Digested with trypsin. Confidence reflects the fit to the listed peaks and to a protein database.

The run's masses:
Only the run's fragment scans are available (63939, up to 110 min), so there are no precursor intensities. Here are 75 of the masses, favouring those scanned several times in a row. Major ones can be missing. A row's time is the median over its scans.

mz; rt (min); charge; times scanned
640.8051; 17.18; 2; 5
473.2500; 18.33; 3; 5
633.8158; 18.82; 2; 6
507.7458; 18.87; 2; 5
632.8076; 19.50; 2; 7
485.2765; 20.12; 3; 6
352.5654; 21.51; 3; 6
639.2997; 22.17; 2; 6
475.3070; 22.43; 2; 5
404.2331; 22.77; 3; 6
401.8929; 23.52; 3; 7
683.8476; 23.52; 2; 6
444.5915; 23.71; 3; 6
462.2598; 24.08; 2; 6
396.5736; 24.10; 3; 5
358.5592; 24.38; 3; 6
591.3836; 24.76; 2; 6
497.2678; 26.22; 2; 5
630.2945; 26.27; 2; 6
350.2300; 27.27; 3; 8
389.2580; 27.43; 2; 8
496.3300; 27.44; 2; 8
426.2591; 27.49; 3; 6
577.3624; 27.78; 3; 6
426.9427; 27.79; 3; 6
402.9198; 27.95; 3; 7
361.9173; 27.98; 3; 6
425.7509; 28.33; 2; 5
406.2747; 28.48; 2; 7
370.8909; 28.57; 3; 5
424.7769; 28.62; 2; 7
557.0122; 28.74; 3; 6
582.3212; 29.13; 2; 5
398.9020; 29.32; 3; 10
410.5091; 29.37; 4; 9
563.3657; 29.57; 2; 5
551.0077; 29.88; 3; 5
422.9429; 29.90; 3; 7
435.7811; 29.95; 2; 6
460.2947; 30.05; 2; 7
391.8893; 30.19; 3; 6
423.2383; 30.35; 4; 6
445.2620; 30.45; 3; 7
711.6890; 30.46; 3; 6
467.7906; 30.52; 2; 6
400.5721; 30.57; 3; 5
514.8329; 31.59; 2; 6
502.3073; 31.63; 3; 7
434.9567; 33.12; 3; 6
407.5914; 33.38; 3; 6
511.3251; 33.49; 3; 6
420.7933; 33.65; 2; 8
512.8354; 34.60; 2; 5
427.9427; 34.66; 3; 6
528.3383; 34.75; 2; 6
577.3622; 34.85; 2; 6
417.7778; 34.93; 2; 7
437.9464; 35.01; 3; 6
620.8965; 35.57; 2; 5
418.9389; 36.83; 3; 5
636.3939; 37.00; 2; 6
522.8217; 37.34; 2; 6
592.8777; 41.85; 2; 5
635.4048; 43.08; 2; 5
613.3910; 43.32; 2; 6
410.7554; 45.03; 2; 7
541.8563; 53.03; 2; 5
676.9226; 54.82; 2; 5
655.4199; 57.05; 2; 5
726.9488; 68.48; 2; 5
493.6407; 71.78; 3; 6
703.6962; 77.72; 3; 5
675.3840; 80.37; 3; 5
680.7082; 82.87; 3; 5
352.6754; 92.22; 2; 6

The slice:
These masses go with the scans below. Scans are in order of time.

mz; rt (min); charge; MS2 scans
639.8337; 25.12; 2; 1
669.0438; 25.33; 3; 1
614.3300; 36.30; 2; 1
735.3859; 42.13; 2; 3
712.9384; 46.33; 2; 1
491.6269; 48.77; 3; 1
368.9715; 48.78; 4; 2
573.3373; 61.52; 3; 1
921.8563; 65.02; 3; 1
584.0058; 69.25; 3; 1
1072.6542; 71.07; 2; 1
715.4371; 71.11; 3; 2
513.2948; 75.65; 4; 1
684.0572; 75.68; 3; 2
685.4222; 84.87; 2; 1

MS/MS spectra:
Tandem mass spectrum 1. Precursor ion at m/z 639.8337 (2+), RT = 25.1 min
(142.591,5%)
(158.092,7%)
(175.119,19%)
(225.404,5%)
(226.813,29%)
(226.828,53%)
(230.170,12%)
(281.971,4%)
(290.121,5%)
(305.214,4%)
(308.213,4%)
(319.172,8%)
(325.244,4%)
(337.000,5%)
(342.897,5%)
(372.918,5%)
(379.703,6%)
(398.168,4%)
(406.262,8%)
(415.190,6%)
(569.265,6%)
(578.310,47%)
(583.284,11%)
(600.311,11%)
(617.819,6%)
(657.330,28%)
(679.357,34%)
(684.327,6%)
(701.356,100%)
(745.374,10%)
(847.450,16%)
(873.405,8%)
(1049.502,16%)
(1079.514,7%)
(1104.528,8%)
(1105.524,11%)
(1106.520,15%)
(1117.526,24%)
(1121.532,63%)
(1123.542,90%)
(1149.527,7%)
Fragment matches: 701.356 y6; 578.310 b3; 679.357 b4; 175.119 y1; 847.450 b6; 583.284 y5-NH3; 600.311 y5; 873.405 y8; 406.262 b1; 158.092 y1-NH3; 684.327 y6-NH3; 415.190 y3-NH3; 305.214 tag ion
Possible peptides:
1) [TMTpro]-TGDTPAQER	confident

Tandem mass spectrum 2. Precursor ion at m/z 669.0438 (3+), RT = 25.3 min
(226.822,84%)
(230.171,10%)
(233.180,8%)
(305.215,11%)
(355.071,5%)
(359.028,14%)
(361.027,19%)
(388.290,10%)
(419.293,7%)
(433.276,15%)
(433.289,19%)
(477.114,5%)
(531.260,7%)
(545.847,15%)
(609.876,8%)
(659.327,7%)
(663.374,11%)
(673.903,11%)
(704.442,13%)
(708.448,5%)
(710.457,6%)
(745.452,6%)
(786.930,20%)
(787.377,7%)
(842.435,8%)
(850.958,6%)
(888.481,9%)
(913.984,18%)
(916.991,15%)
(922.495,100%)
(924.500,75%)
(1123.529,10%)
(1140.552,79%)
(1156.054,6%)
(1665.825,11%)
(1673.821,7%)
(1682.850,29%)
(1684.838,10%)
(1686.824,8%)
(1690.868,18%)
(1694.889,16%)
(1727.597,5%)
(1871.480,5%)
Fragment matches: 1140.552 y9; 786.930 y10++; 433.289 b2++; 433.276 b1; 545.847 b4++; 305.215 tag ion; 663.374 precursor-NH3+++; 673.903 b6++; 1123.529 y9-NH3; 609.876 b5++; 531.260 y4; 659.327 y5; 787.377 y6
Possible peptides:
1) [TMTpro]-QK[TMTpro]PQQQQNQNR	confident

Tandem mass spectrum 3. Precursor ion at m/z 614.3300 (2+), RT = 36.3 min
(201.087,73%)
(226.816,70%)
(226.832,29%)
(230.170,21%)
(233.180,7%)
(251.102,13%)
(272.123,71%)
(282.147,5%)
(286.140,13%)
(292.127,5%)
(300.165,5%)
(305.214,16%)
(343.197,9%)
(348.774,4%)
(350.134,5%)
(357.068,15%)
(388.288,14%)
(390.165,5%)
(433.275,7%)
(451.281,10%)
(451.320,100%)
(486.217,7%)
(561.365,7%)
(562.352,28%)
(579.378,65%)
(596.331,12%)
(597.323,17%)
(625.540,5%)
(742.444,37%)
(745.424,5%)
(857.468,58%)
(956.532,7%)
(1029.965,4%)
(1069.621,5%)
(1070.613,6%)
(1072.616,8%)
Fragment matches: 451.320 y1; 201.087 b2; 272.123 b3; 579.378 y2; 857.468 y4; 742.444 y3; 562.352 y2-NH3; 305.214 tag ion; 286.140 internal AVD; 486.217 b5; 956.532 y5; 561.365 y2-H2O; 292.127 internal YQ
Possible peptides:
1) AEAVDYQK[TMTpro]	confident

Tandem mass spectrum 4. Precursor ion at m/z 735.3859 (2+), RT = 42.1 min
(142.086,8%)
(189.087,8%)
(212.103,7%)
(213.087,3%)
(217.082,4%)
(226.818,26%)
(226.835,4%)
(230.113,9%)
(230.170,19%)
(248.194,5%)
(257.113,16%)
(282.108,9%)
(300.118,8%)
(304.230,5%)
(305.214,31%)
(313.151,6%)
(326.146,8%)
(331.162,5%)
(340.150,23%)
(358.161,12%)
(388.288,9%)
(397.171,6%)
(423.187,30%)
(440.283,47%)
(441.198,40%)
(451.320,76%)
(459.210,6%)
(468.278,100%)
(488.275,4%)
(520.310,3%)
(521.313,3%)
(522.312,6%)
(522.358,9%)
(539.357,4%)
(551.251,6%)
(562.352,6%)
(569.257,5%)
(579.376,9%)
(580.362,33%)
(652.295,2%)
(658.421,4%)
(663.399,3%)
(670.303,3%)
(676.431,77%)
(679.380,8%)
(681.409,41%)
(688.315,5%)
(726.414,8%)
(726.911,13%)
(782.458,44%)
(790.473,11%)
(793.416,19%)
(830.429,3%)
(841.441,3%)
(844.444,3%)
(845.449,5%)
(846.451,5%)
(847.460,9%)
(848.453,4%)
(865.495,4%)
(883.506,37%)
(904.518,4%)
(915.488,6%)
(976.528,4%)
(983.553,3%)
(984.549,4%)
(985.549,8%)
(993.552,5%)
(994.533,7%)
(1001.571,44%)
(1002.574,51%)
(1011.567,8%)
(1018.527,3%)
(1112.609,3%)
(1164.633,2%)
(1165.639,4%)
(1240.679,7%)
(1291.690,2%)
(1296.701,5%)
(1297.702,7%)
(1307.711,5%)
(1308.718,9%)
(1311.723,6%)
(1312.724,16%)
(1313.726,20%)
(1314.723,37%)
Fragment matches: 451.320 y1; 782.458 y4; 681.409 y3; 441.198 b4-H2O; 883.506 y5; 580.362 y2; 305.214 tag ion; 340.150 b3-H2O; 257.113 b2; 358.161 b3; 1011.567 y6; 142.086 b1; 994.533 y6-NH3; 459.210 b4; 313.151 internal TTQ-H2O; 562.352 y2-H2O; 688.315 b6; 569.257 b5-H2O; 331.162 internal TTQ; 993.552 y6-H2O; 865.495 y5-H2O; 670.303 b6-H2O; 1112.609 y7; 663.399 y3-H2O
Possible peptides:
1) [Acetyl]-VDTTQTTTEK[TMTpro]	confident
Probably co-isolated: [TMTpro]-YPNNPGAK[TMTpro]/2 at m/z 734.92, with 522.358 y2; 579.376 y3; 676.431 y4; 790.473 y5; 793.416 b4; 904.518 y6; 1001.571 y7; 1018.527 b7

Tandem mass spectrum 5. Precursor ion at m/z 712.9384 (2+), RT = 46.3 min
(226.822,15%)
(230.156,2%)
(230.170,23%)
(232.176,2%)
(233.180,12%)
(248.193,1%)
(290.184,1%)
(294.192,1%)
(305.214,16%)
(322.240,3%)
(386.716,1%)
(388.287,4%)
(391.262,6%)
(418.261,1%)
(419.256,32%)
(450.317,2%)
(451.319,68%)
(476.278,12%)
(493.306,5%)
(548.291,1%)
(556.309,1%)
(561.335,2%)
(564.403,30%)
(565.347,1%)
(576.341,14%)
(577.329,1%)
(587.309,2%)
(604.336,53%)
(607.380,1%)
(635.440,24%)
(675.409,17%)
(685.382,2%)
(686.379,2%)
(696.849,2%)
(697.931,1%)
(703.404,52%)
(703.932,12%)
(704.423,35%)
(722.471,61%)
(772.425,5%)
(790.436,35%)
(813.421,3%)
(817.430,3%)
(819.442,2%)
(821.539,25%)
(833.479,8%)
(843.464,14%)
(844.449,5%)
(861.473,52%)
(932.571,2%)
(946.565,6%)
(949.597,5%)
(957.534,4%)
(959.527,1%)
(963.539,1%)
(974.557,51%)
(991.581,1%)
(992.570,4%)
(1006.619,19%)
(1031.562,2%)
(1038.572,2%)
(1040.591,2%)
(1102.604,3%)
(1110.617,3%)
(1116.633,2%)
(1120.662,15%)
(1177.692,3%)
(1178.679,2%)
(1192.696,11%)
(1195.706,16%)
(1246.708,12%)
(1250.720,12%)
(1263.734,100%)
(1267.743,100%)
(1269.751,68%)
Fragment matches: 451.319 y1; 722.471 y4; 604.336 b3; 861.473 b6; 703.404 b4; 974.557 b7; 790.436 b5; 704.423 precursor-NH3++; 419.256 b1; 564.403 y2; 821.539 y5; 635.440 y3; 1006.619 y7; 675.409 a4; 305.214 tag ion; 576.341 a3; 843.464 b6-H2O; 703.932 precursor-H2O++; 476.278 b2; 833.479 a6; 391.262 a1; 946.565 a7; 772.425 b5-H2O; 949.597 y6; 844.449 b6-NH3; 957.534 b7-NH3; 686.379 b4-NH3; 587.309 b3-NH3; 932.571 y6-NH3
Possible peptides:
1) [TMTpro]-NGQVSAIK[TMTpro]	confident

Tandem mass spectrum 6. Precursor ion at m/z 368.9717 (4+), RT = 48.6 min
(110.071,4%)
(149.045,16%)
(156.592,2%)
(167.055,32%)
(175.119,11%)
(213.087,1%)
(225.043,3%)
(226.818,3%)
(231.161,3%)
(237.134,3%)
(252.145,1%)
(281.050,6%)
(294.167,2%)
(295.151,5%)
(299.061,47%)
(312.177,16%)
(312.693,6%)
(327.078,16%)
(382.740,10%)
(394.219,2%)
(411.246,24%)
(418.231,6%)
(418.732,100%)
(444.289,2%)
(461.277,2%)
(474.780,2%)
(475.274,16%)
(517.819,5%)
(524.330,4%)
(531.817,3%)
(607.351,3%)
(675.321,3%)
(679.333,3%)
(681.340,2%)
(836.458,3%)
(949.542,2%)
Fragment matches: 418.732 b4++; 411.246 y3; 475.274 b5++; 312.177 y2; 175.119 y1; 312.693 b2++; 295.151 y2-NH3; 524.330 y4; 110.071 imm H; 237.134 internal VH; 531.817 b6++; 231.161 b1++; 607.351 b2-NH3; 836.458 b4; 156.592 y2++; 394.219 y3-NH3; 294.167 y2-H2O; 949.542 b5; 213.087 internal PD
Possible peptides:
1) [TMTpro]-RYPDLIVHR	confident

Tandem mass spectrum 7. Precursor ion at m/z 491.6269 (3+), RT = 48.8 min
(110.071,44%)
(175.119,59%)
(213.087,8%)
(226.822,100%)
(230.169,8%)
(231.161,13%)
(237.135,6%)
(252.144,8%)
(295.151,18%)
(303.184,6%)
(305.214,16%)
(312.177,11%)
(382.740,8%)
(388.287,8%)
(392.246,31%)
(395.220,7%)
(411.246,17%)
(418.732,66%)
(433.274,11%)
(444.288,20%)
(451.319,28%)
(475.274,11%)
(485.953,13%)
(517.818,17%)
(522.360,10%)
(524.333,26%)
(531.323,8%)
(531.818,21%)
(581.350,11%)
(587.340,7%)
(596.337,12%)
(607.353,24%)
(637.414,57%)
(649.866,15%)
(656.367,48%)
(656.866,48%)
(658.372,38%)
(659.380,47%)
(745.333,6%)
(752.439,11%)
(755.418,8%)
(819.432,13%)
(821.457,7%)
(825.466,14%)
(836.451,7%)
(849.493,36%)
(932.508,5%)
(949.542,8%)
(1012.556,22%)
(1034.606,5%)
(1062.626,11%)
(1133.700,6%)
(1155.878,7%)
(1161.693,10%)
Same neutral mass as scan 6, at another charge and at about the same time. Shared peaks include that scan's b4++, b5, b5++, b6++, y1, y2, y3 and y4.
Fragment matches: 418.732 b4++; 175.119 y1; 637.414 y5; 110.071 imm H; 849.493 y7; 524.333 y4; 607.353 b2-NH3; 1012.556 y8; 531.818 b6++; 295.151 y2-NH3; 411.246 y3; 305.214 tag ion; 485.953 precursor-NH3+++; 231.161 b1++; 819.432 b4-NH3; 312.177 y2; 581.350 b7++; 1062.626 b6; 752.439 y6; 475.274 b5++; 1161.693 b7; 949.542 b5; 213.087 internal PD; 836.451 b4; 237.135 internal VH; 1133.700 a7; 932.508 b5-NH3
Possible peptides:
1) [TMTpro]-RYPDLIVHR	confident

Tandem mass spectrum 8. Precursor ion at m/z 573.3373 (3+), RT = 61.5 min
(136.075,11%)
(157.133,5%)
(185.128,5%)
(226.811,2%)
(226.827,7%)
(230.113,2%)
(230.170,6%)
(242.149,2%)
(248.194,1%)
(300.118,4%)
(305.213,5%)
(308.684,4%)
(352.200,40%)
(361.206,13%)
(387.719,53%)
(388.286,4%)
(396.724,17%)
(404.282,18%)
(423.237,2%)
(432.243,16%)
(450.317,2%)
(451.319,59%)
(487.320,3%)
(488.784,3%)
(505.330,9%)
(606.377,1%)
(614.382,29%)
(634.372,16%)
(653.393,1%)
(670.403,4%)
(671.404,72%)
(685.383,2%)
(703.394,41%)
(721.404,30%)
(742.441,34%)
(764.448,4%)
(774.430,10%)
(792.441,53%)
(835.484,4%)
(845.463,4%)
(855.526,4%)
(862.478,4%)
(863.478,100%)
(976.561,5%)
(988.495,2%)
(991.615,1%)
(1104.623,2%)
Fragment matches: 863.478 b6; 671.404 y3; 451.319 y1; 792.441 b5; 703.394 b4-H2O; 742.441 y4; 721.404 b4; 614.382 y2; 404.282 b1; 634.372 b3; 136.075 imm Y; 774.430 b5-H2O; 505.330 b2; 157.133 internal AL-CO; 305.213 tag ion; 185.128 internal AL; 976.561 b7; 835.484 a6; 764.448 a5; 845.463 b6-H2O; 855.526 y5; 487.320 b2-H2O; 1104.623 b9; 242.149 internal LAG; 230.113 internal SAA; 653.393 y3-H2O; 606.377 a3
Possible peptides:
1) [TMTpro]-VTESAALAGYK[TMTpro]	confident

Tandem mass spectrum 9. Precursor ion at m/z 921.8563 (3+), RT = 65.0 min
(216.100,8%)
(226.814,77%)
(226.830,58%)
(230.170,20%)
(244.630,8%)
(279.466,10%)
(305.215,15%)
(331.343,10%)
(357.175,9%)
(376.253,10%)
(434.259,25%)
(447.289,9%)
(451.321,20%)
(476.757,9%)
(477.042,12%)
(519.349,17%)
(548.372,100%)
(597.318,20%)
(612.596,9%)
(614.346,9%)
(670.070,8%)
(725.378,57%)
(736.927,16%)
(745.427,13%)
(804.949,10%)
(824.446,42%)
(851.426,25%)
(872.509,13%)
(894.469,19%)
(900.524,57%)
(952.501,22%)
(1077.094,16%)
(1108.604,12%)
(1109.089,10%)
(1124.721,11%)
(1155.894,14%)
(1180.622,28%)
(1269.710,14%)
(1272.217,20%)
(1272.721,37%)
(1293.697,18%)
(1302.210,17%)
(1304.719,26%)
Fragment matches: 548.372 y2; 725.378 b3; 900.524 precursor-CH4SO+++; 824.446 b4; 1180.622 b7; 434.259 b1; 952.501 b5; 451.321 y1; 597.318 b2; 1293.697 b8; 519.349 y4++; 305.215 tag ion; 1108.604 b14++; 1124.721 y5; 357.175 internal QLD
Possible peptides:
1) [TMTpro]-EYQVQLDIAM[Oxidation]QSGK[TMTpro]PK[TMTpro]	confident

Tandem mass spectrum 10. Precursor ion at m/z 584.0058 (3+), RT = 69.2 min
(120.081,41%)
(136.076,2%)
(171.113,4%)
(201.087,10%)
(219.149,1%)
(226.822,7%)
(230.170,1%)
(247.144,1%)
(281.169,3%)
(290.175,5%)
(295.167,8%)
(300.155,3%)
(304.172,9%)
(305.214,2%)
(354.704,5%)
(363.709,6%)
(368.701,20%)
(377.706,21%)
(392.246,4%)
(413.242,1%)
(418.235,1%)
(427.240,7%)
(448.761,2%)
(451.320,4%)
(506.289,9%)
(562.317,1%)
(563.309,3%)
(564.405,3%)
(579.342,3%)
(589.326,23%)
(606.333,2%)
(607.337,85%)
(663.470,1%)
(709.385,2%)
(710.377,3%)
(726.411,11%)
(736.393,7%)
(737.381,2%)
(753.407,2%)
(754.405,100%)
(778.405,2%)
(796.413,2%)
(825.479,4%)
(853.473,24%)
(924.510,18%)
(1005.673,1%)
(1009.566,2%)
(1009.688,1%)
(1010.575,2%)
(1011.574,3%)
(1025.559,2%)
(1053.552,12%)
Fragment matches: 120.081 imm F; 451.320 y1; 564.405 y2; 778.405 b5-H2O; 709.385 b4; 796.413 b5; 136.076 imm Y; 305.214 tag ion; 562.317 b3; 663.470 y3
Possible peptides:
1) [TMTpro]-AEGFSYQVIK[TMTpro]	probable

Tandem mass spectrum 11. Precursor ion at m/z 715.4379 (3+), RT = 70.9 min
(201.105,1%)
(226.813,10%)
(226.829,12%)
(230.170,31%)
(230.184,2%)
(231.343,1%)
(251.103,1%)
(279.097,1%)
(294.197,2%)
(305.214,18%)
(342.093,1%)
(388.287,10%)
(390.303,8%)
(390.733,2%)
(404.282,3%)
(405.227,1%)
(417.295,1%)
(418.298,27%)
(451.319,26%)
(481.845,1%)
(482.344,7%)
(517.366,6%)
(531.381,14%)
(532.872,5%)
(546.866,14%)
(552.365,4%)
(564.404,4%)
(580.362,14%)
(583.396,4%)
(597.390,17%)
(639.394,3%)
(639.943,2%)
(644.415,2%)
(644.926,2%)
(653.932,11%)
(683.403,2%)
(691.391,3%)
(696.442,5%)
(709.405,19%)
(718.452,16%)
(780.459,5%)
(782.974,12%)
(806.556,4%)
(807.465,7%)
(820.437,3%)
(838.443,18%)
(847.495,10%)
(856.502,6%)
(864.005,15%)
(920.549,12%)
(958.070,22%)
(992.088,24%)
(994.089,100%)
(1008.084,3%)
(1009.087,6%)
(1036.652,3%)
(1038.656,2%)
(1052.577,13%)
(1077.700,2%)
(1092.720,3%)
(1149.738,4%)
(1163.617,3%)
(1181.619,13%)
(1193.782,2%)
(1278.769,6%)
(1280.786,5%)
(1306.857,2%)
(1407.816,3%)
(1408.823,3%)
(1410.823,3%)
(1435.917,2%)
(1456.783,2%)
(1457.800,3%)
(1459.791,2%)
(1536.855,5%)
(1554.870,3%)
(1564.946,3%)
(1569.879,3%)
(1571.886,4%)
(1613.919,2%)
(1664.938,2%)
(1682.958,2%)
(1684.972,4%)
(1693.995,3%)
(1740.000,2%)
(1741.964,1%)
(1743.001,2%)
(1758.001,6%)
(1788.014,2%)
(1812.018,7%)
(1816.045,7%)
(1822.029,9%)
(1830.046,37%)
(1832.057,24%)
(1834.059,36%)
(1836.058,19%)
Fragment matches: 418.298 b1; 451.319 y1; 709.405 y3; 838.443 y4; 305.214 tag ion; 597.390 b5++; 718.452 b7++; 864.005 y9++; 580.362 y2; 546.866 b4++; 531.381 b2; 1052.577 y6; 1181.619 y7; 782.974 b8++; 653.932 b6++; 847.495 b9++; 390.303 a1; 807.465 y8++; 482.344 b3++; 691.391 y3-H2O; 1564.946 b8; 1693.995 b9; 1092.720 b4; 1163.617 y7-H2O; 820.437 y4-H2O; 1193.782 b5; 1613.919 y8; 644.926 b6-H2O++; 1306.857 b6
Possible peptides:
1) [TMTpro]-LLK[TMTpro]ETLEEEK[TMTpro]	confident

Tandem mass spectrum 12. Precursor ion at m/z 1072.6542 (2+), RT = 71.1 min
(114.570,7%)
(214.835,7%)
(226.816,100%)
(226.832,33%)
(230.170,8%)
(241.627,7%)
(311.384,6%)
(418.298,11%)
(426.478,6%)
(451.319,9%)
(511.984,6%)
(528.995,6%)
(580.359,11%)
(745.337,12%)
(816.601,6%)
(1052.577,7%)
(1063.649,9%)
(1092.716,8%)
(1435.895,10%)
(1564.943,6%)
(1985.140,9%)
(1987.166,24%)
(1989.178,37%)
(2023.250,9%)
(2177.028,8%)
Same neutral mass as scan 11, in a different charge state and at about the same time. The peaks in common include that scan's b1, b4, b8, y1, y2 and y6.
Fragment matches: 418.298 b1; 580.359 y2; 1435.895 b7; 451.319 y1; 1063.649 precursor-H2O++; 1092.716 b4; 1052.577 y6; 1564.943 b8
Possible peptides:
1) [TMTpro]-LLK[TMTpro]ETLEEEK[TMTpro]	confident

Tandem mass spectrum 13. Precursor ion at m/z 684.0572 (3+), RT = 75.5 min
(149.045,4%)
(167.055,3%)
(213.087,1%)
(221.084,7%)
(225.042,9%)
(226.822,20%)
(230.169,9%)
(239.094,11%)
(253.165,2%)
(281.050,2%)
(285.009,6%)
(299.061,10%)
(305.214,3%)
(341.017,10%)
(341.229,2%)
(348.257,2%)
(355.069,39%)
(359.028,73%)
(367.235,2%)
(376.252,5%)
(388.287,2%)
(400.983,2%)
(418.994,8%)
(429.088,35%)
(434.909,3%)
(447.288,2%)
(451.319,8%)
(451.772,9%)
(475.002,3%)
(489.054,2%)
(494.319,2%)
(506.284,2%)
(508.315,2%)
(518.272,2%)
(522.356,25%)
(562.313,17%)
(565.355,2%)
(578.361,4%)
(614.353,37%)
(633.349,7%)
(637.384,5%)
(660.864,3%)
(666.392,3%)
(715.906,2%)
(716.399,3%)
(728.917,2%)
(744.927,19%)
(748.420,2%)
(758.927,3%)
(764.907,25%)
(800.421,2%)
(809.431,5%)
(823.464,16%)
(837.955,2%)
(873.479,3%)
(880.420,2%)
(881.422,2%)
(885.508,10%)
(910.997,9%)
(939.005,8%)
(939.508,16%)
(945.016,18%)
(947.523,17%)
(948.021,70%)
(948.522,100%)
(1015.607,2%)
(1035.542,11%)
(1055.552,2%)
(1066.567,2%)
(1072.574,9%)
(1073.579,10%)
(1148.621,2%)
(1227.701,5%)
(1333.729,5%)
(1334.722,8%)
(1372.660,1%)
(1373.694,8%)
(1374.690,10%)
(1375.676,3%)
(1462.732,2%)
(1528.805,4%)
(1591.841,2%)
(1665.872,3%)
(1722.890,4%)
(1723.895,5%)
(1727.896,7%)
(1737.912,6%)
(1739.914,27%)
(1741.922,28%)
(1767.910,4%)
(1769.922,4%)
Fragment matches: 614.353 b9++; 764.907 b11++; 522.356 y2; 744.927 y10++; 562.313 b3; 823.464 y4; 1035.542 y6; 885.508 b6-NH3; 451.772 b6++; 451.319 y1; 633.349 b4; 1227.701 b9; 637.384 y3; 376.252 b1; 1528.805 b11; 305.214 tag ion; 447.288 b2; 348.257 a1; 518.272 y6++; 837.955 y12++; 800.421 b12++; 508.315 b7++; 253.165 y2-NH3++; 341.229 internal ALR; 1015.607 b7; 1148.621 y7
Possible peptides:
1) [TMTpro]-AADALRLPDWDAK[TMTpro]	confident

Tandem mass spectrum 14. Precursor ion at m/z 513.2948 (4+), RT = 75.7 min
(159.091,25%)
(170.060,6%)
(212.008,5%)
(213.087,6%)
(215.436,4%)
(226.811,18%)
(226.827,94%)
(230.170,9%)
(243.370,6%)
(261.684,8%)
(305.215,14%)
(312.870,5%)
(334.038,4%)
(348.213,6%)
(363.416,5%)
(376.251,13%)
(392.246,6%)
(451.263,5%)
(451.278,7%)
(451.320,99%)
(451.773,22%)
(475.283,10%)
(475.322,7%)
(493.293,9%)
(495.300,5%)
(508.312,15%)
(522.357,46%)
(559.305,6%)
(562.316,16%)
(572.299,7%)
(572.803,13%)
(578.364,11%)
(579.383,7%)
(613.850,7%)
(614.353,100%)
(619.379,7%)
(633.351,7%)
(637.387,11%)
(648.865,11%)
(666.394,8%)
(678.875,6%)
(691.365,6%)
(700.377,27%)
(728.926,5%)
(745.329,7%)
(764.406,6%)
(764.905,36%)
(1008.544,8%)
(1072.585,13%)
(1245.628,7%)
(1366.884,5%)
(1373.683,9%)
The same neutral mass as scan 13, at another charge and at about the same time. The peaks in common include scan 13's b4, b6++, b7++, b9++, b11++, y1, y2 and y3.
Fragment matches: 614.353 b9++; 451.320 y1; 522.357 y2; 764.905 b11++; 159.091 imm W; 451.773 b6++; 562.316 b3; 508.312 b7++; 305.215 tag ion; 376.251 b1; 637.387 y3; 261.684 y2++; 619.379 y3-H2O; 633.351 b4; 213.087 internal PD
Possible peptides:
1) [TMTpro]-AADALRLPDWDAK[TMTpro]	confident

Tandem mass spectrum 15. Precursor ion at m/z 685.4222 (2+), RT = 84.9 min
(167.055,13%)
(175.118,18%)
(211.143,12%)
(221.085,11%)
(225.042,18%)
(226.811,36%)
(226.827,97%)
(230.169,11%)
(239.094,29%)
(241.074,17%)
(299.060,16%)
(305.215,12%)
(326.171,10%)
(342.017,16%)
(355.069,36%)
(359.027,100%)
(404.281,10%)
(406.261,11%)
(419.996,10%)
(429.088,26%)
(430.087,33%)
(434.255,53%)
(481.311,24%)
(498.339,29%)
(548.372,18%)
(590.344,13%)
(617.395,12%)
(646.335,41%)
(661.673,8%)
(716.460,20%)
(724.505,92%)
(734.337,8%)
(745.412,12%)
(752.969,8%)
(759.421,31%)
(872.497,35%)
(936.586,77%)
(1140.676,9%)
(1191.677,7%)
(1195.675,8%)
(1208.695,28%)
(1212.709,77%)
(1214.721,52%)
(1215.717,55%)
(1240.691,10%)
Fragment matches: 724.505 y6; 936.586 y8; 434.255 b1; 646.335 b3; 872.497 b5; 759.421 b4; 498.339 y4; 481.311 y4-NH3; 175.118 y1; 305.215 tag ion; 406.261 a1; 326.171 internal PDL
Possible peptides:
1) [TMTpro]-Q[Deamidated]PDLIPLLR	confident

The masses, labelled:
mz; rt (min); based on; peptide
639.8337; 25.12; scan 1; [TMTpro]-TGDTPAQER
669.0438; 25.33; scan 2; [TMTpro]-QK[TMTpro]PQQQQNQNR
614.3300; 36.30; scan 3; AEAVDYQK[TMTpro]
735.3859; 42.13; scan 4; [Acetyl]-VDTTQTTTEK[TMTpro]
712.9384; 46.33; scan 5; [TMTpro]-NGQVSAIK[TMTpro]
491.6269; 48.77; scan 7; [TMTpro]-RYPDLIVHR
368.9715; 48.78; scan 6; [TMTpro]-RYPDLIVHR
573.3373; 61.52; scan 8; [TMTpro]-VTESAALAGYK[TMTpro]
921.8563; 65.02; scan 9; [TMTpro]-EYQVQLDIAM[Oxidation]QSGK[TMTpro]PK[TMTpro]
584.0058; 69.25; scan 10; [TMTpro]-AEGFSYQVIK[TMTpro]
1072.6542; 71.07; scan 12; [TMTpro]-LLK[TMTpro]ETLEEEK[TMTpro]
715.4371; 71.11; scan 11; [TMTpro]-LLK[TMTpro]ETLEEEK[TMTpro]
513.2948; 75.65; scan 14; [TMTpro]-AADALRLPDWDAK[TMTpro]
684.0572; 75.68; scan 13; [TMTpro]-AADALRLPDWDAK[TMTpro]
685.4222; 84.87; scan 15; [TMTpro]-Q[Deamidated]PDLIPLLR